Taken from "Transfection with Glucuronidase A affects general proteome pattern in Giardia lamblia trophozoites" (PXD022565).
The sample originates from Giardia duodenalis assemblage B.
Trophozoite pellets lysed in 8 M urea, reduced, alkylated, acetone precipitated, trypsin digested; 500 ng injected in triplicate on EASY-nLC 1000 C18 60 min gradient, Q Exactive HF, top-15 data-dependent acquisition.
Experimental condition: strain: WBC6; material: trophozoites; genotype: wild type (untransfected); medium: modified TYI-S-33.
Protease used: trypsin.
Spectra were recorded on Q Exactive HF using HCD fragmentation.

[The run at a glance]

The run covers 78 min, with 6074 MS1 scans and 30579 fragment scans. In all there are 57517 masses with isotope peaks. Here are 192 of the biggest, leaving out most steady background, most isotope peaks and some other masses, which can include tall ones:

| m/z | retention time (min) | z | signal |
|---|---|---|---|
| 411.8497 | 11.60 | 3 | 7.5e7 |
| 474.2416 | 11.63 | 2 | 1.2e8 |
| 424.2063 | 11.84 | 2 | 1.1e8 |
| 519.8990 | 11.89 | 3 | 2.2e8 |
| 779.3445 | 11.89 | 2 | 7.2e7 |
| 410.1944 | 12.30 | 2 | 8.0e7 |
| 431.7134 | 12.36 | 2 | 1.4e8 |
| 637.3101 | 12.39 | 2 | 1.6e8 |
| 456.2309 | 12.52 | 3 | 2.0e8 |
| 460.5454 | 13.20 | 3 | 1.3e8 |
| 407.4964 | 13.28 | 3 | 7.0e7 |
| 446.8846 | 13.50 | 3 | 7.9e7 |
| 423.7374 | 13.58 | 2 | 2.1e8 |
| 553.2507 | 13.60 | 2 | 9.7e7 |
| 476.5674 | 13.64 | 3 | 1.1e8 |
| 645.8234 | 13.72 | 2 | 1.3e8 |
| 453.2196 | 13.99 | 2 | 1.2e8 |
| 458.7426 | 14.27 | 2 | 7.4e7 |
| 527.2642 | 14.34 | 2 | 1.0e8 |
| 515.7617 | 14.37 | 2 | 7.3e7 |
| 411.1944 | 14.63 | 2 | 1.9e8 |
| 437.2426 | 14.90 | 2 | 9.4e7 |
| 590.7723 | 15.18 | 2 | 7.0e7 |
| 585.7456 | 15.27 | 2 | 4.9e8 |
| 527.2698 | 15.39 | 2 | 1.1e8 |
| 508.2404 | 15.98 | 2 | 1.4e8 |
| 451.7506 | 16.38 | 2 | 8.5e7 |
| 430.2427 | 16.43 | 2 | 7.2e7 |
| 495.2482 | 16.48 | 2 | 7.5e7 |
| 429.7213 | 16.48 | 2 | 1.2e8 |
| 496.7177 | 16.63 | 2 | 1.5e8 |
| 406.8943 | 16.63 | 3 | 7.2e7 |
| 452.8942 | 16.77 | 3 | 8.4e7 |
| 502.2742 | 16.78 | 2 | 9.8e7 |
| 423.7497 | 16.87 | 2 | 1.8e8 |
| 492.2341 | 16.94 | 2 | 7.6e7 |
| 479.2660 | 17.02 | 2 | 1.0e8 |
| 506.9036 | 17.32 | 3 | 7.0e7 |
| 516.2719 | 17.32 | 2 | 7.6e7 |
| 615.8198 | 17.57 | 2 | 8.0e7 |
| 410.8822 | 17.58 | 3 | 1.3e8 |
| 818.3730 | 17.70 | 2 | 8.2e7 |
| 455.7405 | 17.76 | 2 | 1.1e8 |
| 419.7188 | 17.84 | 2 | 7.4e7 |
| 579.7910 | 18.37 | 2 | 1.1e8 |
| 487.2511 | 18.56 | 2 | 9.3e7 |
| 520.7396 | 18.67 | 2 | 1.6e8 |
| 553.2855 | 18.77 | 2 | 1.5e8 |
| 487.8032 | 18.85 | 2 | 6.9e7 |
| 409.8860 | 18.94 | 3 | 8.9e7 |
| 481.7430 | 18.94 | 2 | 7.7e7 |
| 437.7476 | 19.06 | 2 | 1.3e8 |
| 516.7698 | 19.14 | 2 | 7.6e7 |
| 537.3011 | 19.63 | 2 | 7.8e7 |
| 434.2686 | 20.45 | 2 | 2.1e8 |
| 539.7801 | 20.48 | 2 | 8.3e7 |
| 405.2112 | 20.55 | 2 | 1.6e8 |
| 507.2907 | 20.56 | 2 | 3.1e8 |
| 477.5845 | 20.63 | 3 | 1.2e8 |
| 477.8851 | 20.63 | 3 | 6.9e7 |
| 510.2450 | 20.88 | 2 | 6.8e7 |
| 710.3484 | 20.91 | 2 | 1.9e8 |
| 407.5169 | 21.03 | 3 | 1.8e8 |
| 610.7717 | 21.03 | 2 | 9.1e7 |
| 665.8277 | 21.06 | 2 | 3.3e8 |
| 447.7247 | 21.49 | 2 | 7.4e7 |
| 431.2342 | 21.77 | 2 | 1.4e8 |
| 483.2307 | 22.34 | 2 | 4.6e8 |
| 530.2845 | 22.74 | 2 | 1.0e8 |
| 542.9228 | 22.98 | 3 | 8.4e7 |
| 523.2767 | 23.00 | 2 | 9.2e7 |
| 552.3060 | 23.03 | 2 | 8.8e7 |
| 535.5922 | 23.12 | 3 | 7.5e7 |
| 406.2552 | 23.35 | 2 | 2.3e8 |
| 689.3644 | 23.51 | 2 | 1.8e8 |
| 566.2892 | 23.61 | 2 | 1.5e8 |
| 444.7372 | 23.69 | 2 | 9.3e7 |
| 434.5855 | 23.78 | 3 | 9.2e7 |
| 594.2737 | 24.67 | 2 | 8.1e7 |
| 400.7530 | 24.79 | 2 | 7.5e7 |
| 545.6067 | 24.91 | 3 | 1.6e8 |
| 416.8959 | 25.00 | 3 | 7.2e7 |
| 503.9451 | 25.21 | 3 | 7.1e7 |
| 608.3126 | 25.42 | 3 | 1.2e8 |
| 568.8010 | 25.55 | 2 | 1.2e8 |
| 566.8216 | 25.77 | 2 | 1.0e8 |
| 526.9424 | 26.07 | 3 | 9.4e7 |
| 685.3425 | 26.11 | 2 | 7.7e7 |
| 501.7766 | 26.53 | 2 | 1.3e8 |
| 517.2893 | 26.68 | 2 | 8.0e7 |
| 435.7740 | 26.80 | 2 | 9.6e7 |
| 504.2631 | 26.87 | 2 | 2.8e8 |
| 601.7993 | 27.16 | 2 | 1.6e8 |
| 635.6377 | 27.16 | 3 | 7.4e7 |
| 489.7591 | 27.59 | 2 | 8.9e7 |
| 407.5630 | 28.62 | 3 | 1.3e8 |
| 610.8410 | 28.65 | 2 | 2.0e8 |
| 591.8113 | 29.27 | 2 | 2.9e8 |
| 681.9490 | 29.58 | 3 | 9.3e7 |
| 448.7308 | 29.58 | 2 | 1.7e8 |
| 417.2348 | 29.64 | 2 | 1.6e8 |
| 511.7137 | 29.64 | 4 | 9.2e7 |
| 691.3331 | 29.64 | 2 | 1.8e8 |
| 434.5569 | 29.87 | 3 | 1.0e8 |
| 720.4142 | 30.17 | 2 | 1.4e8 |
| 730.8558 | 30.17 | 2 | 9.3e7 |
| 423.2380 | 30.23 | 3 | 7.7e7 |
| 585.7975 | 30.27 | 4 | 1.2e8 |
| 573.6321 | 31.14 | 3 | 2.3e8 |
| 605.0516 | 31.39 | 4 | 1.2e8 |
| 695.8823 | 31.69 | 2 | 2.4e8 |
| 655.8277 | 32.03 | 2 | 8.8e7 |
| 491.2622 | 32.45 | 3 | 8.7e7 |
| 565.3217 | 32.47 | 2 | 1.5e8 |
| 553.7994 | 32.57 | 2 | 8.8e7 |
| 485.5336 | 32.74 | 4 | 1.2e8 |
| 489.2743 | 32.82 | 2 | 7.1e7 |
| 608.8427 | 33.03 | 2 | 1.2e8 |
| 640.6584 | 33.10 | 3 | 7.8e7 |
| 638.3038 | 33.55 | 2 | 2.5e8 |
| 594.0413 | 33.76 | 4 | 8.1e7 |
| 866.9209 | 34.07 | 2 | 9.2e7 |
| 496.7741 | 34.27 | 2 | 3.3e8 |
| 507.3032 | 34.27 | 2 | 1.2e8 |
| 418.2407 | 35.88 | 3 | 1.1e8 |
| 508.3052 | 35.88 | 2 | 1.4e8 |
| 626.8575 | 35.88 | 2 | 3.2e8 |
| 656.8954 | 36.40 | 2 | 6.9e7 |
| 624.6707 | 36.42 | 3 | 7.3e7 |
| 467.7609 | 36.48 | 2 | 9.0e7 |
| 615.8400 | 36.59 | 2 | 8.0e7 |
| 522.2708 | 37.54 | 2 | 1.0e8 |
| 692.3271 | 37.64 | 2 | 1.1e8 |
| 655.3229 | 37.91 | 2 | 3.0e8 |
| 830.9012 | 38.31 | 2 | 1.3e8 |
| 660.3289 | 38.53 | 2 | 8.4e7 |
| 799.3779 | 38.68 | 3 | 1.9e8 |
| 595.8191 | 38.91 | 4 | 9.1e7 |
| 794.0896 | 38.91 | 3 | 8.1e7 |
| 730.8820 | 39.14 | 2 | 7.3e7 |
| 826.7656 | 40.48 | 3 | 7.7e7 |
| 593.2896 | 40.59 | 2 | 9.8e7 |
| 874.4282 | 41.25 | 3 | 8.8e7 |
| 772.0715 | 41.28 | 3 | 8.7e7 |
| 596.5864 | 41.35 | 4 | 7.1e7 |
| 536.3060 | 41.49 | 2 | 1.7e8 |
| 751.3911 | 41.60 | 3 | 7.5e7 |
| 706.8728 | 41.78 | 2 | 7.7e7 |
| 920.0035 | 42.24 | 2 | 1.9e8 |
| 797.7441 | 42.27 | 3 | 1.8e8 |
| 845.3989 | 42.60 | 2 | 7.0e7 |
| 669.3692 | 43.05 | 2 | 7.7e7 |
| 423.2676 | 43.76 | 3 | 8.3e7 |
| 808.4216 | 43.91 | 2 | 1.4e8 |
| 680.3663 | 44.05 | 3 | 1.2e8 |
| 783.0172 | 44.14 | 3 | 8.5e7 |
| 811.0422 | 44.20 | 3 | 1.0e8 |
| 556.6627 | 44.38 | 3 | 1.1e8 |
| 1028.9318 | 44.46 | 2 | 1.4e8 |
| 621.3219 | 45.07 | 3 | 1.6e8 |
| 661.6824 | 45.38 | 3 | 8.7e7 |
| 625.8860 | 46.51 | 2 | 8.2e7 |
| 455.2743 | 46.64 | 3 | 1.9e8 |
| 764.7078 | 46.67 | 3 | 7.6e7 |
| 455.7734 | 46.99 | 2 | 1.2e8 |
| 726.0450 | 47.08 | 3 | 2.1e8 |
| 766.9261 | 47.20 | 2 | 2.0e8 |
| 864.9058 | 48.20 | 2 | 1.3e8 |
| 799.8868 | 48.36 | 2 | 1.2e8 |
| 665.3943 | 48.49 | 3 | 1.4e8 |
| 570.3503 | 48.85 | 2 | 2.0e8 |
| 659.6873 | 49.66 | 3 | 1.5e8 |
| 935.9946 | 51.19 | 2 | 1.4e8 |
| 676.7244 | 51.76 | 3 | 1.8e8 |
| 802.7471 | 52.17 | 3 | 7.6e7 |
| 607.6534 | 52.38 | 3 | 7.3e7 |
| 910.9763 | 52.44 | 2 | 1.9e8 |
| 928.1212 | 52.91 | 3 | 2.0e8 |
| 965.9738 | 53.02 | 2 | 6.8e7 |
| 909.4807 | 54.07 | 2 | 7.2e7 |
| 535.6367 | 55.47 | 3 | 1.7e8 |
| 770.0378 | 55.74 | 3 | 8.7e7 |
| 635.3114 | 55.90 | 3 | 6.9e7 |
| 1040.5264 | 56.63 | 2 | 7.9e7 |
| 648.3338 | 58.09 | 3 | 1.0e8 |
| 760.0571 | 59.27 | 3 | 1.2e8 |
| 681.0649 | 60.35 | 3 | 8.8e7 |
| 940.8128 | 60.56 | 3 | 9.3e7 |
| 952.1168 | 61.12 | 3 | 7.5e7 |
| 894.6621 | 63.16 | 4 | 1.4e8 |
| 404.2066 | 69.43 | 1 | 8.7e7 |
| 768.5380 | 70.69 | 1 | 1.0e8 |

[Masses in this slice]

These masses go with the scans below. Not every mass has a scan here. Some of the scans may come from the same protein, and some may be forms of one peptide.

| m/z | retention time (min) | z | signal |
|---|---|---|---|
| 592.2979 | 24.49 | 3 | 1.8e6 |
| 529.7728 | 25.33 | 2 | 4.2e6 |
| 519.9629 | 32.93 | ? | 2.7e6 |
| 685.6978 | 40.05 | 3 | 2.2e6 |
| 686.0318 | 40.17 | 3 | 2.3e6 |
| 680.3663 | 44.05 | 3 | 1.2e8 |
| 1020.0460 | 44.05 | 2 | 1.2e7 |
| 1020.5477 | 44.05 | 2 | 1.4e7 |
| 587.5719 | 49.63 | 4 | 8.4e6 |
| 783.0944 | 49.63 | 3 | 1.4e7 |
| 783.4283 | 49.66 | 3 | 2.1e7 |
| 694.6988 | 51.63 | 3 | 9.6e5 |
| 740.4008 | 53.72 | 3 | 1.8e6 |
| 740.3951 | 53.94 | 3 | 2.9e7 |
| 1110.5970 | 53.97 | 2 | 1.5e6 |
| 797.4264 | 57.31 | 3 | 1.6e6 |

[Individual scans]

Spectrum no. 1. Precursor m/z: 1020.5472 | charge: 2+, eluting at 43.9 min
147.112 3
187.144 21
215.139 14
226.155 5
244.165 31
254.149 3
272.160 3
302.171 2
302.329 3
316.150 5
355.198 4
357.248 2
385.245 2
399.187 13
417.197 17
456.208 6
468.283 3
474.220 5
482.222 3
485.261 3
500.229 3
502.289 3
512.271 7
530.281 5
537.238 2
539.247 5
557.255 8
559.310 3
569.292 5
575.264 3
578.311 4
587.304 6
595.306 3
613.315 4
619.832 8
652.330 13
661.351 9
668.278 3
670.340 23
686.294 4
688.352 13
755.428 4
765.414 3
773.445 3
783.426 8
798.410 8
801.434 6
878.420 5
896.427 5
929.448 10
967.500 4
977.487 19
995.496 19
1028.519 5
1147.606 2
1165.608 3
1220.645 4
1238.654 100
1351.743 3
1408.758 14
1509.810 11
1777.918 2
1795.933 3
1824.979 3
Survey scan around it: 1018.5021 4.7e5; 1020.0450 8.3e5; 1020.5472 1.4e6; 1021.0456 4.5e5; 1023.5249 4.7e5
Peptide candidates:
  TISDLTGIPLVMHGSSSVPK isolated at M+1 [secure, 99%]
Fragment matches:
147.112 3 y1
187.144 21 a2
215.139 14 b2
226.155 5 y2-H2O
244.165 31 y2
254.149 3 LTG-H2O internal
272.160 3 LTG internal
302.171 2 b3
302.329 3 ?
316.150 5 ISD internal
355.198 4 ?
357.248 2 ?
385.245 2 LTGI internal
399.187 13 b4-H2O
417.197 17 b4
456.208 6 ?
468.283 3 ?
474.220 5 ?
482.222 3 ?
485.261 3 ?
500.229 3 ?
502.289 3 a5
512.271 7 b5-H2O
530.281 5 b5
537.238 2 ?
539.247 5 ?
557.255 8 ?
559.310 3 ?
569.292 5 ?
575.264 3 ?
578.311 4 PLVMH internal
587.304 6 y6-NH3
595.306 3 ?
613.315 4 b6-H2O
619.832 8 y12++
652.330 13 ?
661.351 9 y7
668.278 3 ?
670.340 23 b7-H2O
686.294 4 ?
688.352 13 b7
755.428 4 ?
765.414 3 ?
773.445 3 ?
783.426 8 b8-H2O
798.410 8 y8
801.434 6 b8
878.420 5 ?
896.427 5 ?
929.448 10 y9
967.500 4 ?
977.487 19 ?
995.496 19 ?
1028.519 5 y10
1147.606 2 ?
1165.608 3 ?
1220.645 4 y12-H2O
1238.654 100 y12
1351.743 3 y13
1408.758 14 y14
1509.810 11 y15
1777.918 2 b18-H2O
1795.933 3 b18
1824.979 3 ?

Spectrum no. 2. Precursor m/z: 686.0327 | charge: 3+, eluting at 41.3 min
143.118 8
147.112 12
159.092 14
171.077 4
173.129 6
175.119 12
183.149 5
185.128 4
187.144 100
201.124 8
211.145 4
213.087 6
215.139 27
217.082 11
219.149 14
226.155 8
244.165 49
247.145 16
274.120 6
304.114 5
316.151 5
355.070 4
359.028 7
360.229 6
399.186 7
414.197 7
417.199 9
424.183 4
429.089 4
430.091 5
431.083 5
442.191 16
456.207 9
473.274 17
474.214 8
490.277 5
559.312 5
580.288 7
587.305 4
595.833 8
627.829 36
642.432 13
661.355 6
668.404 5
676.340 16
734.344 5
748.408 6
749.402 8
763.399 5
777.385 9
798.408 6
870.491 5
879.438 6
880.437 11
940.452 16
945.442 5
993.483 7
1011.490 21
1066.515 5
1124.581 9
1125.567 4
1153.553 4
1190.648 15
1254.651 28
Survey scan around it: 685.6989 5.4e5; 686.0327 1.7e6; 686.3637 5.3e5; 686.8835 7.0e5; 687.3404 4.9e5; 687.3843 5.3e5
Peptide candidates:
  TISDLTGIPLVM(+15.99)HGSSSVPK isolated at M+1 [probable, 90%]
Fragment matches:
143.118 8 ?
147.112 12 y1
159.092 14 ?
171.077 4 ?
173.129 6 IS-CO internal
175.119 12 ?
183.149 5 IP-CO internal
185.128 4 ?
187.144 100 a2
201.124 8 IS internal
211.145 4 IP internal
213.087 6 ?
215.139 27 b2
217.082 11 ?
219.149 14 ?
226.155 8 y2-H2O
244.165 49 y2
247.145 16 ?
274.120 6 ?
304.114 5 ?
316.151 5 ISD internal
355.070 4 ?
359.028 7 ?
360.229 6 ?
399.186 7 b4-H2O
414.197 7 ?
417.199 9 b4
424.183 4 ?
429.089 4 ?
430.091 5 ?
431.083 5 ?
442.191 16 ?
456.207 9 ?
473.274 17 ?
474.214 8 ?
490.277 5 ?
559.312 5 ?
580.288 7 ?
587.305 4 y6-NH3
595.833 8 y12-CH4SO++
627.829 36 y12++
642.432 13 ?
661.355 6 y7
668.404 5 ?
676.340 16 ?
734.344 5 ?
748.408 6 ?
749.402 8 ?
763.399 5 y15++
777.385 9 ?
798.408 6 y8
870.491 5 ?
879.438 6 ?
880.437 11 ?
940.452 16 ?
945.442 5 y9
993.483 7 ?
1011.490 21 ?
1066.515 5 ?
1124.581 9 ?
1125.567 4 ?
1153.553 4 ?
1190.648 15 y12-CH4SO
1254.651 28 y12

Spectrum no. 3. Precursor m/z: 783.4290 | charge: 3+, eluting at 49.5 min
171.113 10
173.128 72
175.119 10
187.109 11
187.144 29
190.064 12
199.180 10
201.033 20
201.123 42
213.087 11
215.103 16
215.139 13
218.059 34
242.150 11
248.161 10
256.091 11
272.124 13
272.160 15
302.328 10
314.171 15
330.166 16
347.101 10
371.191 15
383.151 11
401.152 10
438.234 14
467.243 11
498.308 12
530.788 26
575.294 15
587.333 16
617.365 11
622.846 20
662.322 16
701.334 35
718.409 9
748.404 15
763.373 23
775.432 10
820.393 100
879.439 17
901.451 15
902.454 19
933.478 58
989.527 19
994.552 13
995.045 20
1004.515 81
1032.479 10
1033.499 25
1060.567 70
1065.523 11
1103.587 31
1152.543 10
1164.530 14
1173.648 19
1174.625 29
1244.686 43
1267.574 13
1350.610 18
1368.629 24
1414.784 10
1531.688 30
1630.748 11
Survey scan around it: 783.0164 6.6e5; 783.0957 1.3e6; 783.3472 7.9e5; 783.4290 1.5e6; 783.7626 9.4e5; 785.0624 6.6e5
Peptide candidates:
  KFVELTGVDALAVAIGTSHGAYK isolated at M+1 [secure, 99%]
Fragment matches:
171.113 10 AV internal
173.128 72 ?
175.119 10 ?
187.109 11 VD-CO internal
187.144 29 LT-CO internal
190.064 12 ?
199.180 10 ?
201.033 20 ?
201.123 42 ?
213.087 11 ?
215.103 16 VD internal
215.139 13 LT internal
218.059 34 ?
242.150 11 AVA internal
248.161 10 ?
256.091 11 ?
272.124 13 GVD internal
272.160 15 LTG internal
302.328 10 ?
314.171 15 ?
330.166 16 ?
347.101 10 ?
371.191 15 DALA internal
383.151 11 ?
401.152 10 ?
438.234 14 y4
467.243 11 y9++
498.308 12 ?
530.788 26 b10++
575.294 15 y5
587.333 16 b11++
617.365 11 b5
622.846 20 b12++
662.322 16 y6
701.334 35 ?
718.409 9 b6
748.404 15 ?
763.373 23 y7
775.432 10 b7
820.393 100 y8
879.439 17 ?
901.451 15 ?
902.454 19 ?
933.478 58 y9
989.527 19 b9
994.552 13 ?
995.045 20 ?
1004.515 81 y10
1032.479 10 ?
1033.499 25 ?
1060.567 70 b10
1065.523 11 ?
1103.587 31 y11
1152.543 10 ?
1164.530 14 ?
1173.648 19 b11
1174.625 29 y12
1244.686 43 b12
1267.574 13 ?
1350.610 18 ?
1368.629 24 ?
1414.784 10 b14
1531.688 30 ?
1630.748 11 ?

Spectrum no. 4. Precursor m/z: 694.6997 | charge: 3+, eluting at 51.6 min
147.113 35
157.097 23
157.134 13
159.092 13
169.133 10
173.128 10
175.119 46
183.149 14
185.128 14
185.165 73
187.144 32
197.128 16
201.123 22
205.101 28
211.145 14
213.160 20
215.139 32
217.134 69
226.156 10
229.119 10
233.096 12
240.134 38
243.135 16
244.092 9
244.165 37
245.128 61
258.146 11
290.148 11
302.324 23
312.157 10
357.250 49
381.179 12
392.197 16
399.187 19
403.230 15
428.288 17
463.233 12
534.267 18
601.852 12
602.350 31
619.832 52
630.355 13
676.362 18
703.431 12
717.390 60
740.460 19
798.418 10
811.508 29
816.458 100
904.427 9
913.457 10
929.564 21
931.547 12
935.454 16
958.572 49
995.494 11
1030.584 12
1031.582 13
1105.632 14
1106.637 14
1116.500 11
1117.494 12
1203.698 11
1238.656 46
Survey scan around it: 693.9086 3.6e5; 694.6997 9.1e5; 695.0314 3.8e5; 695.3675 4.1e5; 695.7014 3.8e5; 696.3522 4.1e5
Peptide candidates:
  (+43.01)-TISDLTGIPLVMHGSSSVPK [outside chance, 30%]
Fragment matches:
147.113 35 y1
157.097 23 ?
157.134 13 ?
159.092 13 ?
169.133 10 ?
173.128 10 ?
175.119 46 ?
183.149 14 ?
185.128 14 ?
185.165 73 ?
187.144 32 ?
197.128 16 ?
201.123 22 ?
205.101 28 ?
211.145 14 ?
213.160 20 ?
215.139 32 ?
217.134 69 ?
226.156 10 y2-H2O
229.119 10 ?
233.096 12 ?
240.134 38 b2-H2O
243.135 16 ?
244.092 9 ?
244.165 37 y2
245.128 61 ?
258.146 11 b2
290.148 11 ?
302.324 23 ?
312.157 10 ?
357.250 49 ?
381.179 12 ?
392.197 16 ?
399.187 19 ?
403.230 15 ?
428.288 17 ?
463.233 12 ?
534.267 18 ?
601.852 12 ?
602.350 31 ?
619.832 52 y12++
630.355 13 ?
676.362 18 ?
703.431 12 ?
717.390 60 ?
740.460 19 ?
798.418 10 y8
811.508 29 ?
816.458 100 ?
904.427 9 ?
913.457 10 ?
929.564 21 ?
931.547 12 ?
935.454 16 ?
958.572 49 ?
995.494 11 ?
1030.584 12 ?
1031.582 13 ?
1105.632 14 ?
1106.637 14 ?
1116.500 11 ?
1117.494 12 ?
1203.698 11 ?
1238.656 46 y12

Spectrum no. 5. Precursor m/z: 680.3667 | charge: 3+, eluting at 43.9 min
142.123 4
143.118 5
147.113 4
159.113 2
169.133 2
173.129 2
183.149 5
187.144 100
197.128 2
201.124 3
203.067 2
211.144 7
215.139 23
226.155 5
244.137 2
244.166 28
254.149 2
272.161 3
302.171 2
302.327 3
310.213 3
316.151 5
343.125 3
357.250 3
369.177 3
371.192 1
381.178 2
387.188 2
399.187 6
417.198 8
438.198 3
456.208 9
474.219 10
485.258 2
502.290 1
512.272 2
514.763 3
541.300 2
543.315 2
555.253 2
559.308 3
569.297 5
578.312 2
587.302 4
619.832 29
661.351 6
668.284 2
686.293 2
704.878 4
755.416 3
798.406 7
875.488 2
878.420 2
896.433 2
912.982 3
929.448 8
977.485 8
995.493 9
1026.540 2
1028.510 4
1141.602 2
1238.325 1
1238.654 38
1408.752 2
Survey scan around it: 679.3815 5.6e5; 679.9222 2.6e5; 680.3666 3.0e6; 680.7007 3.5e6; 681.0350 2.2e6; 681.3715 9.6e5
Peptide candidates:
  TISDLTGIPLVMHGSSSVPK [secure, 99%]
Fragment matches:
142.123 4 ?
143.118 5 ?
147.113 4 y1
159.113 2 ?
169.133 2 ?
173.129 2 IS-CO internal
183.149 5 IP-CO internal
187.144 100 a2
197.128 2 b2-H2O
201.124 3 IS internal
203.067 2 SD internal
211.144 7 IP internal
215.139 23 b2
226.155 5 y2-H2O
244.137 2 ?
244.166 28 y2
254.149 2 LTG-H2O internal
272.161 3 LTG internal
302.171 2 b3
302.327 3 ?
310.213 3 PLV internal
316.151 5 ISD internal
343.125 3 ?
357.250 3 ?
369.177 3 ?
371.192 1 SSVP internal
381.178 2 ?
387.188 2 DLTG internal
399.187 6 b4-H2O
417.198 8 b4
438.198 3 ?
456.208 9 ?
474.219 10 ?
485.258 2 ?
502.290 1 ?
512.272 2 b5-H2O
514.763 3 y10++
541.300 2 ?
543.315 2 ?
555.253 2 ?
559.308 3 ?
569.297 5 ?
578.312 2 PLVMH internal
587.302 4 y6-NH3
619.832 29 y12++
661.351 6 y7
668.284 2 ?
686.293 2 ?
704.878 4 y14++
755.416 3 ?
798.406 7 y8
875.488 2 ?
878.420 2 ?
896.433 2 ?
912.982 3 y18++
929.448 8 y9
977.485 8 ?
995.493 9 ?
1026.540 2 ?
1028.510 4 y10
1141.602 2 y11
1238.325 1 ?
1238.654 38 y12
1408.752 2 y14

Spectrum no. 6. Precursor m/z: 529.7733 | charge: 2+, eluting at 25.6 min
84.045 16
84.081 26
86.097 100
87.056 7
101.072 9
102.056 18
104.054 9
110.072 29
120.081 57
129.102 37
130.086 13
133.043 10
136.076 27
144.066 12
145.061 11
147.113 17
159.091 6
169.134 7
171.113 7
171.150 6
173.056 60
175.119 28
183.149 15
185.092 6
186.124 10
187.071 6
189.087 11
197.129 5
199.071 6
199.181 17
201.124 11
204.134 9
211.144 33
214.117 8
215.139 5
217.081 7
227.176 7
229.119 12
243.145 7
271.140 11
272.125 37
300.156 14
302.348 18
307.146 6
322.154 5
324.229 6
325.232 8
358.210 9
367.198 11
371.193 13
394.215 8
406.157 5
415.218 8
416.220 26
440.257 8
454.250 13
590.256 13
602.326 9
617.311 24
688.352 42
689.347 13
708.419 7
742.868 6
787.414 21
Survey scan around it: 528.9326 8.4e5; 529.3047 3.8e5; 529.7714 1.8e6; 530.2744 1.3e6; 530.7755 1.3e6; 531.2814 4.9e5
Peptide candidates:
  (+43.01)-EVVAYAHAR [probable, 90%]
Fragment matches:
84.045 16 imm(E-H2O)
84.081 26 ?
86.097 100 ?
87.056 7 ?
101.072 9 ?
102.056 18 imm(E)
104.054 9 ?
110.072 29 imm(H)
120.081 57 ?
129.102 37 ?
130.086 13 ?
133.043 10 ?
136.076 27 imm(Y)
144.066 12 ?
145.061 11 a1
147.113 17 ?
159.091 6 ?
169.134 7 ?
171.113 7 ?
171.150 6 ?
173.056 60 b1
175.119 28 y1
183.149 15 ?
185.092 6 ?
186.124 10 ?
187.071 6 ?
189.087 11 ?
197.129 5 ?
199.071 6 ?
199.181 17 ?
201.124 11 ?
204.134 9 ?
211.144 33 ?
214.117 8 ?
215.139 5 ?
217.081 7 ?
227.176 7 ?
229.119 12 ?
243.145 7 ?
271.140 11 ?
272.125 37 b2
300.156 14 ?
302.348 18 ?
307.146 6 ?
322.154 5 ?
324.229 6 ?
325.232 8 ?
358.210 9 ?
367.198 11 ?
371.193 13 b3
394.215 8 y7++
406.157 5 ?
415.218 8 ?
416.220 26 ?
440.257 8 ?
454.250 13 y4
590.256 13 ?
602.326 9 ?
617.311 24 y5
688.352 42 y6
689.347 13 ?
708.419 7 ?
742.868 6 ?
787.414 21 y7

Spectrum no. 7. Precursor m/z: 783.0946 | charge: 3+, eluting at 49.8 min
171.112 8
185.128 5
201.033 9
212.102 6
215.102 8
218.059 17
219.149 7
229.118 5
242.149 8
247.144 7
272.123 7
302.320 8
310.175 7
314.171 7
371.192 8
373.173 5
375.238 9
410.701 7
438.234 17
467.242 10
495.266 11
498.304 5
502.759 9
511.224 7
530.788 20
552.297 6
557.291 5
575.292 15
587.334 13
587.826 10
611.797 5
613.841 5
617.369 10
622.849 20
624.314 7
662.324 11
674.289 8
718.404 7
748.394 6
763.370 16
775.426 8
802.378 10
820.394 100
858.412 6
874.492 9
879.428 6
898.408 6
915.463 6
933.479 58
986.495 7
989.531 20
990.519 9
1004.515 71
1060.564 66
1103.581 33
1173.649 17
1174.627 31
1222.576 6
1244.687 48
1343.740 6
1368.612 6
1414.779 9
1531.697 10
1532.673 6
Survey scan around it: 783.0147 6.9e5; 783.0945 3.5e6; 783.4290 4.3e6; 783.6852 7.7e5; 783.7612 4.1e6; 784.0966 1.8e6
Peptide candidates:
  KFVELTGVDALAVAIGTSHGAYK [secure, 99%]
Fragment matches:
171.112 8 AV internal
185.128 5 AL internal
201.033 9 ?
212.102 6 ?
215.102 8 VD internal
218.059 17 ?
219.149 7 FV-CO internal
229.118 5 VE internal
242.149 8 AVA internal
247.144 7 FV internal
272.123 7 GVD internal
302.320 8 ?
310.175 7 y2
314.171 7 ?
371.192 8 DALA internal
373.173 5 TGVD internal
375.238 9 b3
410.701 7 y8++
438.234 17 y4
467.242 10 y9++
495.266 11 b9++
498.304 5 ?
502.759 9 y10++
511.224 7 ?
530.788 20 b10++
552.297 6 y11++
557.291 5 ?
575.292 15 y5
587.334 13 b11++
587.826 10 ?
611.797 5 ?
613.841 5 b12-H2O++
617.369 10 b5
622.849 20 b12++
624.314 7 ?
662.324 11 y6
674.289 8 ?
718.404 7 b6
748.394 6 ?
763.370 16 y7
775.426 8 b7
802.378 10 y8-H2O
820.394 100 y8
858.412 6 ?
874.492 9 b8
879.428 6 ?
898.408 6 ?
915.463 6 y9-H2O
933.479 58 y9
986.495 7 y10-H2O
989.531 20 b9
990.519 9 ?
1004.515 71 y10
1060.564 66 b10
1103.581 33 y11
1173.649 17 b11
1174.627 31 y12
1222.576 6 ?
1244.687 48 b12
1343.740 6 b13
1368.612 6 ?
1414.779 9 b14
1531.697 10 ?
1532.673 6 ?

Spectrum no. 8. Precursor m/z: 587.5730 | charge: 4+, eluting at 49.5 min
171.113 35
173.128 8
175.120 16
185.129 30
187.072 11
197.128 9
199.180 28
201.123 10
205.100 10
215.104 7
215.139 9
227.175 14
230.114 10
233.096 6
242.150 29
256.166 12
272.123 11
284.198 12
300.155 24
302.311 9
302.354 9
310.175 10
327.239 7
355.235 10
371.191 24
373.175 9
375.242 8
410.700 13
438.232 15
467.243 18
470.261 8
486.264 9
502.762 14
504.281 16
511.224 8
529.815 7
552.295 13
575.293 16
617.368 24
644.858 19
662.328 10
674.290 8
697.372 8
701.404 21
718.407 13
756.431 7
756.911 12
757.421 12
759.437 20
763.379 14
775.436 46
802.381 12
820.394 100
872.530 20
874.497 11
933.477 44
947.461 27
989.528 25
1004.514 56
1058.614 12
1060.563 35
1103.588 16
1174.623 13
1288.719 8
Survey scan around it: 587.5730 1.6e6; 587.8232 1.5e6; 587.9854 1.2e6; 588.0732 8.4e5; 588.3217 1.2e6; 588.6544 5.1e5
The same neutral mass as scan 7, at another charge and at about the same time. The peaks in common include that scan's y8++, y9, y9++, y10, y10++, y11, y11++ and y12.
Peptide candidates:
  KFVELTGVDALAVAIGTSHGAYK [secure, 99%]
Fragment matches:
171.113 35 AV internal
173.128 8 ?
175.120 16 ?
185.129 30 AL internal
187.072 11 DA internal
197.128 9 LT-H2O internal
199.180 28 ?
201.123 10 ?
205.100 10 ?
215.104 7 VD internal
215.139 9 LT internal
227.175 14 ?
230.114 10 ?
233.096 6 ?
242.150 29 AVA internal
256.166 12 ALA internal
272.123 11 GVD internal
284.198 12 LAV internal
300.155 24 DAL internal
302.311 9 ?
302.354 9 ?
310.175 10 y2
327.239 7 ?
355.235 10 ALAV internal
371.191 24 DALA internal
373.175 9 ?
375.242 8 b3
410.700 13 y8++
438.232 15 y4
467.243 18 y9++
470.261 8 ?
486.264 9 b4-H2O
502.762 14 y10++
504.281 16 b4
511.224 8 ?
529.815 7 ?
552.295 13 y11++
575.293 16 y5
617.368 24 b5
644.858 19 ?
662.328 10 y6
674.290 8 ?
697.372 8 ?
701.404 21 ?
718.407 13 b6
756.431 7 ?
756.911 12 ?
757.421 12 b7-H2O
759.437 20 ?
763.379 14 y7
775.436 46 b7
802.381 12 y8-H2O
820.394 100 y8
872.530 20 ?
874.497 11 b8
933.477 44 y9
947.461 27 ?
989.528 25 b9
1004.514 56 y10
1058.614 12 ?
1060.563 35 b10
1103.588 16 y11
1174.623 13 y12
1288.719 8 ?

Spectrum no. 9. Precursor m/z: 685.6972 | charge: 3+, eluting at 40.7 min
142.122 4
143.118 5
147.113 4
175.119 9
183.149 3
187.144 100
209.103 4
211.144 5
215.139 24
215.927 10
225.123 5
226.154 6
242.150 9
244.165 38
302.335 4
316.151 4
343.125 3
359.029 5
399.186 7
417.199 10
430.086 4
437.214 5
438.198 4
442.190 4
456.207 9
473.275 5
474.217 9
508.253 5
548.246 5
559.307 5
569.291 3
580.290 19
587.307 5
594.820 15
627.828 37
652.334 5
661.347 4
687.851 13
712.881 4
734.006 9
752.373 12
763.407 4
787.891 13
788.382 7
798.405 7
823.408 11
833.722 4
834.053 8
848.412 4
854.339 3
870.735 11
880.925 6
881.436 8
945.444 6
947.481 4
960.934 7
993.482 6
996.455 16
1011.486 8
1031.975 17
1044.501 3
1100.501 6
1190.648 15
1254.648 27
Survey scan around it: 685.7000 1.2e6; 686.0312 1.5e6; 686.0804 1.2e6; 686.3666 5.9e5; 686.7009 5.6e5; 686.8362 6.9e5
Against scan 5, the neutral mass is about 15.99 Da heavier. Shared peaks include scan 5's b2, b4, y1, y2, y7 and y8. Shifted by that mass, divided by the ion's charge: that scan's y9 to 945.44, y12 to 1254.65, y12++ to 627.83, y14++ to 712.88.
Peptide candidates:
  TISDLTGIPLVM(+15.99)HGSSSVPK [secure, 99%]
Fragment matches:
142.122 4 ?
143.118 5 ?
147.113 4 y1
175.119 9 ?
183.149 3 IP-CO internal
187.144 100 a2
209.103 4 ?
211.144 5 IP internal
215.139 24 b2
215.927 10 ?
225.123 5 ?
226.154 6 y2-H2O
242.150 9 ?
244.165 38 y2
302.335 4 ?
316.151 4 ISD internal
343.125 3 ?
359.029 5 ?
399.186 7 b4-H2O
417.199 10 b4
430.086 4 ?
437.214 5 ?
438.198 4 ?
442.190 4 ?
456.207 9 ?
473.275 5 ?
474.217 9 ?
508.253 5 ?
548.246 5 ?
559.307 5 ?
569.291 3 ?
580.290 19 ?
587.307 5 y6-NH3
594.820 15 ?
627.828 37 y12++
652.334 5 ?
661.347 4 y7
687.851 13 ?
712.881 4 y14++
734.006 9 ?
752.373 12 ?
763.407 4 y15++
787.891 13 ?
788.382 7 ?
798.405 7 y8
823.408 11 ?
833.722 4 ?
834.053 8 ?
848.412 4 ?
854.339 3 ?
870.735 11 ?
880.925 6 ?
881.436 8 ?
945.444 6 y9
947.481 4 ?
960.934 7 ?
993.482 6 ?
996.455 16 ?
1011.486 8 ?
1031.975 17 ?
1044.501 3 ?
1100.501 6 ?
1190.648 15 y12-CH4SO
1254.648 27 y12

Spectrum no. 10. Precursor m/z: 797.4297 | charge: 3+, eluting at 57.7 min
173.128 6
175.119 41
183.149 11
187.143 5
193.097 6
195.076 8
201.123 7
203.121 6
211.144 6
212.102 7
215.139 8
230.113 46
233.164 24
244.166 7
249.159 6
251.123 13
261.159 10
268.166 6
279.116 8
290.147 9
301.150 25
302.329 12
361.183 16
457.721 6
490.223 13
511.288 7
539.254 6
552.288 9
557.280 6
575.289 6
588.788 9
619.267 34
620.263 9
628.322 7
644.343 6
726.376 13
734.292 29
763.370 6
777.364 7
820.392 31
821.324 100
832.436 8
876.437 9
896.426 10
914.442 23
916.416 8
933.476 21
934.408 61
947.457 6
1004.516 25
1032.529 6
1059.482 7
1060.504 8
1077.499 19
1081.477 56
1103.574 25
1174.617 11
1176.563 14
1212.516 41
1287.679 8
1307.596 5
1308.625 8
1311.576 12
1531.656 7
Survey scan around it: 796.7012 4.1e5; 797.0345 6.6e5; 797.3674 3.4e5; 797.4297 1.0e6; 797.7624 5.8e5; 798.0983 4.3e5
Peptide candidates:
  (+43.01)-KFVELTGVDALAVAIGTSHGAYK [outside chance, 25%]
Fragment matches:
173.128 6 ?
175.119 41 ?
183.149 11 ?
187.143 5 ?
193.097 6 ?
195.076 8 ?
201.123 7 ?
203.121 6 ?
211.144 6 ?
212.102 7 ?
215.139 8 ?
230.113 46 ?
233.164 24 ?
244.166 7 ?
249.159 6 ?
251.123 13 ?
261.159 10 ?
268.166 6 ?
279.116 8 ?
290.147 9 ?
301.150 25 ?
302.329 12 ?
361.183 16 ?
457.721 6 ?
490.223 13 ?
511.288 7 ?
539.254 6 ?
552.288 9 b10++
557.280 6 ?
575.289 6 y5
588.788 9 ?
619.267 34 ?
620.263 9 ?
628.322 7 ?
644.343 6 b12++
726.376 13 ?
734.292 29 ?
763.370 6 y7
777.364 7 ?
820.392 31 y8
821.324 100 ?
832.436 8 ?
876.437 9 ?
896.426 10 ?
914.442 23 ?
916.416 8 ?
933.476 21 y9
934.408 61 ?
947.457 6 ?
1004.516 25 y10
1032.529 6 b9
1059.482 7 ?
1060.504 8 ?
1077.499 19 ?
1081.477 56 ?
1103.574 25 b10
1174.617 11 y12
1176.563 14 ?
1212.516 41 ?
1287.679 8 b12
1307.596 5 ?
1308.625 8 ?
1311.576 12 ?
1531.656 7 ?

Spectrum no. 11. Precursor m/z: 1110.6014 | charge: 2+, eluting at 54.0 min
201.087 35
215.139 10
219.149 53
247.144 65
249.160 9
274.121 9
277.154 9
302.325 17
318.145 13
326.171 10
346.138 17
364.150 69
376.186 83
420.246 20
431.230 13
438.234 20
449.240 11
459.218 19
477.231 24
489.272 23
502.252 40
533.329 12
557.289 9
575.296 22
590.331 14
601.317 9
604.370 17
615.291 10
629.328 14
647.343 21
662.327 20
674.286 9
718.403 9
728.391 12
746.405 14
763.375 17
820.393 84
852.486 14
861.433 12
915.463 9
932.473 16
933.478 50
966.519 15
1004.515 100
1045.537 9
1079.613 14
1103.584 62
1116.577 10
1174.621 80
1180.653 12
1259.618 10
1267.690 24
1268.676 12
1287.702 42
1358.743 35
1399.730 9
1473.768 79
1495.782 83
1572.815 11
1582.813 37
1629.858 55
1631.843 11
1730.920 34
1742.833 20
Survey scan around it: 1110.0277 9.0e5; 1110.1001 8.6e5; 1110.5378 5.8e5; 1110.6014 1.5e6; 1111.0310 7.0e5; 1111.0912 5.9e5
Peptide candidates:
  FVELTGVDALAVAIGTSHGAYK isolated at M+1 [probable, 90%]
Fragment matches:
201.087 35 ?
215.139 10 LT internal
219.149 53 a2
247.144 65 b2
249.160 9 ?
274.121 9 ?
277.154 9 ?
302.325 17 ?
318.145 13 ?
326.171 10 ?
346.138 17 ?
364.150 69 ?
376.186 83 b3
420.246 20 ?
431.230 13 ?
438.234 20 y4
449.240 11 ?
459.218 19 ?
477.231 24 ?
489.272 23 b4
502.252 40 ?
533.329 12 ?
557.289 9 ?
575.296 22 y5
590.331 14 ?
601.317 9 ?
604.370 17 ?
615.291 10 ?
629.328 14 b6-H2O
647.343 21 b6
662.327 20 y6
674.286 9 ?
718.403 9 ?
728.391 12 b7-H2O
746.405 14 b7
763.375 17 y7
820.393 84 y8
852.486 14 ?
861.433 12 b8
915.463 9 y9-H2O
932.473 16 b9
933.478 50 y9
966.519 15 ?
1004.515 100 y10
1045.537 9 ?
1079.613 14 ?
1103.584 62 y11
1116.577 10 ?
1174.621 80 y12
1180.653 12 ?
1259.618 10 ?
1267.690 24 ?
1268.676 12 b13-H2O
1287.702 42 y13
1358.743 35 y14
1399.730 9 ?
1473.768 79 y15
1495.782 83 ?
1572.815 11 ?
1582.813 37 ?
1629.858 55 y17
1631.843 11 ?
1730.920 34 y18
1742.833 20 ?

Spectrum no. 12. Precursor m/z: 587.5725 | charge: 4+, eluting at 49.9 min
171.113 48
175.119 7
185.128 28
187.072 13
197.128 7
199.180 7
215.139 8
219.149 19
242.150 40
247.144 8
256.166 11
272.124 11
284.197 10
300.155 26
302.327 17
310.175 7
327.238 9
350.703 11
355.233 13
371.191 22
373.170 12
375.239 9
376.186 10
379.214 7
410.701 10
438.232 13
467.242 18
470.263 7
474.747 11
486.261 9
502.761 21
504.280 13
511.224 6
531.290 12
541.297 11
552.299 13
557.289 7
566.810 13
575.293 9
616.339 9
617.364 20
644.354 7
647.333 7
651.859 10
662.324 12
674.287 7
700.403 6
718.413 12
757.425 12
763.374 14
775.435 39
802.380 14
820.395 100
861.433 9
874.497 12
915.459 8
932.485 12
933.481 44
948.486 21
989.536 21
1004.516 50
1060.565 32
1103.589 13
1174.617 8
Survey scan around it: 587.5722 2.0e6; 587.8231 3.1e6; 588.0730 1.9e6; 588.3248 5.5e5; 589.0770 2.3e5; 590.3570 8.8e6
Same neutral mass as scan 7, in a different charge state and at about the same time. Recurring here: that scan's y8++, y9, y9++, y10, y10++, y11, y11++ and y12.
Peptide candidates:
  KFVELTGVDALAVAIGTSHGAYK [secure, 99%]
Fragment matches:
171.113 48 AV internal
175.119 7 ?
185.128 28 AL internal
187.072 13 DA internal
197.128 7 LT-H2O internal
199.180 7 ?
215.139 8 LT internal
219.149 19 FV-CO internal
242.150 40 AVA internal
247.144 8 FV internal
256.166 11 ALA internal
272.124 11 GVD internal
284.197 10 LAV internal
300.155 26 DAL internal
302.327 17 ?
310.175 7 y2
327.238 9 ?
350.703 11 b6-H2O++
355.233 13 ALAV internal
371.191 22 DALA internal
373.170 12 TGVD internal
375.239 9 b3
376.186 10 FVE internal
379.214 7 b7-H2O++
410.701 10 y8++
438.232 13 y4
467.242 18 y9++
470.263 7 ?
474.747 11 ?
486.261 9 b9-H2O++
502.761 21 y10++
504.280 13 b4
511.224 6 ?
531.290 12 ?
541.297 11 ?
552.299 13 y11++
557.289 7 ?
566.810 13 ?
575.293 9 y5
616.339 9 ?
617.364 20 b5
644.354 7 y13++
647.333 7 ?
651.859 10 ?
662.324 12 y6
674.287 7 ?
700.403 6 b6-H2O
718.413 12 b6
757.425 12 b7-H2O
763.374 14 y7
775.435 39 b7
802.380 14 y8-H2O
820.395 100 y8
861.433 9 ?
874.497 12 b8
915.459 8 y9-H2O
932.485 12 ?
933.481 44 y9
948.486 21 ?
989.536 21 b9
1004.516 50 y10
1060.565 32 b10
1103.589 13 y11
1174.617 8 y12

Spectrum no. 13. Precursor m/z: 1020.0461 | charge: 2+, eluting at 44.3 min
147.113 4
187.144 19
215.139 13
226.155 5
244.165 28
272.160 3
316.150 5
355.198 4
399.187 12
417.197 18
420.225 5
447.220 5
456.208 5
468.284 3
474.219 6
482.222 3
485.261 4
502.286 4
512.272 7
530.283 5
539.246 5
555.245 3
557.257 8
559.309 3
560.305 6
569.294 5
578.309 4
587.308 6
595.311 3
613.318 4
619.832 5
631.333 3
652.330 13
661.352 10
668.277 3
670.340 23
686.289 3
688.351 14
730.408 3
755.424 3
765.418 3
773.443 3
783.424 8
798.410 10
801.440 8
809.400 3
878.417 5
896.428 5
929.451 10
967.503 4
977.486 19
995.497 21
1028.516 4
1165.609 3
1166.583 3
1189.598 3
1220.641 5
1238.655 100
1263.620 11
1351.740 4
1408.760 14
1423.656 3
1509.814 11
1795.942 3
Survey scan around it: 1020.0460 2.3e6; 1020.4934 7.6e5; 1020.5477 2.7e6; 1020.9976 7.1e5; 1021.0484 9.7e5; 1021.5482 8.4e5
The same neutral mass as scan 5, in a different charge state and at about the same time. Shared peaks include that scan's y2, y7, y8, y9, y10, y12, y12++ and y14.
Peptide candidates:
  TISDLTGIPLVMHGSSSVPK [secure, 99%]
Fragment matches:
147.113 4 y1
187.144 19 a2
215.139 13 b2
226.155 5 y2-H2O
244.165 28 y2
272.160 3 LTG internal
316.150 5 ISD internal
355.198 4 ?
399.187 12 b4-H2O
417.197 18 b4
420.225 5 ?
447.220 5 ?
456.208 5 ?
468.284 3 ?
474.219 6 ?
482.222 3 ?
485.261 4 ?
502.286 4 a5
512.272 7 b5-H2O
530.283 5 b5
539.246 5 ?
555.245 3 ?
557.257 8 ?
559.309 3 ?
560.305 6 ?
569.294 5 ?
578.309 4 PLVMH internal
587.308 6 y6-NH3
595.311 3 ?
613.318 4 b6-H2O
619.832 5 y12++
631.333 3 b6
652.330 13 ?
661.352 10 y7
668.277 3 ?
670.340 23 b7-H2O
686.289 3 ?
688.351 14 b7
730.408 3 ?
755.424 3 ?
765.418 3 ?
773.443 3 a8
783.424 8 b8-H2O
798.410 10 y8
801.440 8 b8
809.400 3 ?
878.417 5 ?
896.428 5 ?
929.451 10 y9
967.503 4 ?
977.486 19 ?
995.497 21 ?
1028.516 4 y10
1165.609 3 ?
1166.583 3 ?
1189.598 3 ?
1220.641 5 y12-H2O
1238.655 100 y12
1263.620 11 ?
1351.740 4 y13
1408.760 14 y14
1423.656 3 ?
1509.814 11 y15
1795.942 3 ?

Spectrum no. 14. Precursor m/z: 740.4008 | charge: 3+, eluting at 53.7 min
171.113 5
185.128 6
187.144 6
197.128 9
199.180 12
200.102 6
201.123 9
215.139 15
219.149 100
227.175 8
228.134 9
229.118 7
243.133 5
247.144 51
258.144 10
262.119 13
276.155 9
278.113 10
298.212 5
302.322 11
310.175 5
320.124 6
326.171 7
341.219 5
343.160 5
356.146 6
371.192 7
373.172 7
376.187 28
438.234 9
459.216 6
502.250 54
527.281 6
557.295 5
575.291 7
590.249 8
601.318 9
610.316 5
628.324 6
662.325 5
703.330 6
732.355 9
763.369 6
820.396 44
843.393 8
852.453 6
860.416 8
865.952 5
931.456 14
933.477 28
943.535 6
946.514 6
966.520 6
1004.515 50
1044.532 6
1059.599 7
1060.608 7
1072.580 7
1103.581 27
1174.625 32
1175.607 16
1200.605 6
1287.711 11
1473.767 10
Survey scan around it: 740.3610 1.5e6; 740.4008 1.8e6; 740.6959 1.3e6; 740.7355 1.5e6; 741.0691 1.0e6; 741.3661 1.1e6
Compared with scan 12, this peptide measures about 128.08 Da lighter. Recurring here: scan 12's y5, y6, y7, y8, y9, y10, y11 and y12.
Peptide candidates:
  FVELTGVDALAVAIGTSHGAYK [probable, 90%]
Fragment matches:
171.113 5 AV internal
185.128 6 AL internal
187.144 6 LT-CO internal
197.128 9 LT-H2O internal
199.180 12 ?
200.102 6 ?
201.123 9 VE-CO internal
215.139 15 LT internal
219.149 100 a2
227.175 8 ?
228.134 9 ?
229.118 7 VE internal
243.133 5 EL internal
247.144 51 b2
258.144 10 TGV internal
262.119 13 ?
276.155 9 ?
278.113 10 ?
298.212 5 ?
302.322 11 ?
310.175 5 y2
320.124 6 ?
326.171 7 ?
341.219 5 VAIG internal
343.160 5 GVDA internal
356.146 6 ?
371.192 7 DALA internal
373.172 7 TGVD internal
376.187 28 b3
438.234 9 y4
459.216 6 ?
502.250 54 ?
527.281 6 ?
557.295 5 ?
575.291 7 y5
590.249 8 ?
601.318 9 ?
610.316 5 ?
628.324 6 ?
662.325 5 y6
703.330 6 ?
732.355 9 ?
763.369 6 y7
820.396 44 y8
843.393 8 ?
852.453 6 ?
860.416 8 ?
865.952 5 y18++
931.456 14 ?
933.477 28 y9
943.535 6 ?
946.514 6 ?
966.520 6 ?
1004.515 50 y10
1044.532 6 ?
1059.599 7 ?
1060.608 7 ?
1072.580 7 ?
1103.581 27 y11
1174.625 32 y12
1175.607 16 ?
1200.605 6 ?
1287.711 11 y13
1473.767 10 y15

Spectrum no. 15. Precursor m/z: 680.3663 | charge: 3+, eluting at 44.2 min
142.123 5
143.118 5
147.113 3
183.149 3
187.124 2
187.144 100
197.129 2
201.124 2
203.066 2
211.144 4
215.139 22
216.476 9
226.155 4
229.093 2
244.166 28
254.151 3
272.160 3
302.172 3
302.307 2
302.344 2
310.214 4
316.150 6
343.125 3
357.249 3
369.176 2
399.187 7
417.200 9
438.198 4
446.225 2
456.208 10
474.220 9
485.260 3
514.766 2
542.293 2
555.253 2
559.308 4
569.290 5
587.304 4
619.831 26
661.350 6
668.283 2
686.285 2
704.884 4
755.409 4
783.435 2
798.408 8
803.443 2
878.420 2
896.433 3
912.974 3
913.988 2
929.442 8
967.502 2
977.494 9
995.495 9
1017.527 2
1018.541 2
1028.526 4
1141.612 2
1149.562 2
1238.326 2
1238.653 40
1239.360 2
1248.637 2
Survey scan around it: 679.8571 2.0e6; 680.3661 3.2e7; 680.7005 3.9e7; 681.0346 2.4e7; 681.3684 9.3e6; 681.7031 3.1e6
The same neutral mass as scan 13, in a different charge state and at about the same time. The peaks in common include that scan's y1, y2, y7, y8, y9, y10, y12 and y12++.
Peptide candidates:
  TISDLTGIPLVMHGSSSVPK [secure, 99%]
Fragment matches:
142.123 5 ?
143.118 5 ?
147.113 3 y1
183.149 3 IP-CO internal
187.124 2 ?
187.144 100 a2
197.129 2 b2-H2O
201.124 2 IS internal
203.066 2 SD internal
211.144 4 IP internal
215.139 22 b2
216.476 9 ?
226.155 4 y2-H2O
229.093 2 ?
244.166 28 y2
254.151 3 LTG-H2O internal
272.160 3 LTG internal
302.172 3 b3
302.307 2 ?
302.344 2 ?
310.214 4 PLV internal
316.150 6 ISD internal
343.125 3 ?
357.249 3 ?
369.176 2 ?
399.187 7 b4-H2O
417.200 9 b4
438.198 4 ?
446.225 2 ?
456.208 10 ?
474.220 9 ?
485.260 3 ?
514.766 2 y10++
542.293 2 ?
555.253 2 ?
559.308 4 ?
569.290 5 ?
587.304 4 y6-NH3
619.831 26 y12++
661.350 6 y7
668.283 2 ?
686.285 2 ?
704.884 4 y14++
755.409 4 y15++
783.435 2 b8-H2O
798.408 8 y8
803.443 2 y16-NH3++
878.420 2 ?
896.433 3 ?
912.974 3 y18++
913.988 2 ?
929.442 8 y9
967.502 2 ?
977.494 9 ?
995.495 9 ?
1017.527 2 ?
1018.541 2 ?
1028.526 4 y10
1141.612 2 y11
1149.562 2 ?
1238.326 2 ?
1238.653 40 y12
1239.360 2 ?
1248.637 2 ?

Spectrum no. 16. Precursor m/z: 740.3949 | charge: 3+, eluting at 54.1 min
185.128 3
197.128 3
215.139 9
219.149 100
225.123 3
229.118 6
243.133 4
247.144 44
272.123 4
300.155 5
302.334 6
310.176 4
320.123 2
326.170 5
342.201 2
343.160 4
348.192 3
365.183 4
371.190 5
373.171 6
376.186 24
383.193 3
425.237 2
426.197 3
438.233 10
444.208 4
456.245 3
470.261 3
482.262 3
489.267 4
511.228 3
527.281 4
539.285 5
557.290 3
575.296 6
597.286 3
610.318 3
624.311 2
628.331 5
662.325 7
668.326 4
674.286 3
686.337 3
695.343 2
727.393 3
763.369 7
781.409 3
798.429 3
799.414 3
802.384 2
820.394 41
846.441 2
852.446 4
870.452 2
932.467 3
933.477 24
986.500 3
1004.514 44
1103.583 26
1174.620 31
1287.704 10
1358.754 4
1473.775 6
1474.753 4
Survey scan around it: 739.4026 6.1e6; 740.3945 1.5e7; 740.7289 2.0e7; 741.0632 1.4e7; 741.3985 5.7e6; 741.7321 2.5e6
Same precursor as scan 14 and at about the same time. The peaks in common include scan 14's y7, y8, y9, y10, y11, y12, y13 and y15.
Peptide candidates:
  FVELTGVDALAVAIGTSHGAYK [secure, 99%]
Fragment matches:
185.128 3 AL internal
197.128 3 LT-H2O internal
215.139 9 LT internal
219.149 100 a2
225.123 3 EL-H2O internal
229.118 6 VE internal
243.133 4 EL internal
247.144 44 b2
272.123 4 GVD internal
300.155 5 DAL internal
302.334 6 ?
310.176 4 y2
320.123 2 ?
326.170 5 ?
342.201 2 VEL internal
343.160 4 GVDA internal
348.192 3 a3
365.183 4 ?
371.190 5 DALA internal
373.171 6 TGVD internal
376.186 24 b3
383.193 3 ?
425.237 2 ?
426.197 3 ?
438.233 10 y4
444.208 4 ?
456.245 3 ?
470.261 3 ?
482.262 3 ?
489.267 4 b4
511.228 3 ?
527.281 4 ?
539.285 5 ?
557.290 3 ?
575.296 6 y5
597.286 3 ?
610.318 3 ?
624.311 2 ?
628.331 5 ?
662.325 7 y6
668.326 4 ?
674.286 3 ?
686.337 3 ?
695.343 2 ?
727.393 3 ?
763.369 7 y7
781.409 3 ?
798.429 3 ?
799.414 3 ?
802.384 2 y8-H2O
820.394 41 y8
846.441 2 ?
852.446 4 ?
870.452 2 ?
932.467 3 b9
933.477 24 y9
986.500 3 y10-H2O
1004.514 44 y10
1103.583 26 y11
1174.620 31 y12
1287.704 10 y13
1358.754 4 ?
1473.775 6 y15
1474.753 4 ?

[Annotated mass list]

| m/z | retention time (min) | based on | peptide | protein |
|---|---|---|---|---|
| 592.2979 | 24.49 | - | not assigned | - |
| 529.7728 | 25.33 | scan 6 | (+43.01)-EVVAYAHAR | fructose-bisphosphate aldolase (A0A132P0R7) |
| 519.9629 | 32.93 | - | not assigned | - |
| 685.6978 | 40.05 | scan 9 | TISDLTGIPLVM(+15.99)HGSSSVPK | fructose-bisphosphate aldolase (A0A132P0R7) |
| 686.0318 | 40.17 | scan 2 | TISDLTGIPLVM(+15.99)HGSSSVPK isolated at M+1 | fructose-bisphosphate aldolase (A0A132P0R7) |
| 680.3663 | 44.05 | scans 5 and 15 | TISDLTGIPLVMHGSSSVPK | fructose-bisphosphate aldolase (A0A132P0R7) |
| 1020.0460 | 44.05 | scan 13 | TISDLTGIPLVMHGSSSVPK | fructose-bisphosphate aldolase (A0A132P0R7) |
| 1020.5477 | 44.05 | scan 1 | TISDLTGIPLVMHGSSSVPK isolated at M+1 | fructose-bisphosphate aldolase (A0A132P0R7) |
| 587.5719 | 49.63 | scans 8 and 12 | KFVELTGVDALAVAIGTSHGAYK | fructose-bisphosphate aldolase (A0A132P0R7) |
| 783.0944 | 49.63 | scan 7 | KFVELTGVDALAVAIGTSHGAYK | fructose-bisphosphate aldolase (A0A132P0R7) |
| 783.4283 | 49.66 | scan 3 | KFVELTGVDALAVAIGTSHGAYK isolated at M+1 | fructose-bisphosphate aldolase (A0A132P0R7) |
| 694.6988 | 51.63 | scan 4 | (+43.01)-TISDLTGIPLVMHGSSSVPK (only a guess) | fructose-bisphosphate aldolase (A0A132P0R7), if the peptide is right |
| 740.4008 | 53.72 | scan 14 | FVELTGVDALAVAIGTSHGAYK | fructose-bisphosphate aldolase (A0A132P0R7) |
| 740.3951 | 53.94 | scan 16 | FVELTGVDALAVAIGTSHGAYK | fructose-bisphosphate aldolase (A0A132P0R7) |
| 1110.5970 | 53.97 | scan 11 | FVELTGVDALAVAIGTSHGAYK isolated at M+1 | fructose-bisphosphate aldolase (A0A132P0R7) |
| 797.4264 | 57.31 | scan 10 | (+43.01)-KFVELTGVDALAVAIGTSHGAYK (only a guess) | fructose-bisphosphate aldolase (A0A132P0R7), if the peptide is right |

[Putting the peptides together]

- Scans 1, 2, 3, 5, 6, 7, 8, 9, 11, 12, 13, 14, 15 and 16: 4 peptides of fructose-bisphosphate aldolase (QR46_0069, A0A132P0R7). These scans cover residues 134-142, 174-196 and 212-231 of its 337 residues. Scans 4 and 10 may belong here too.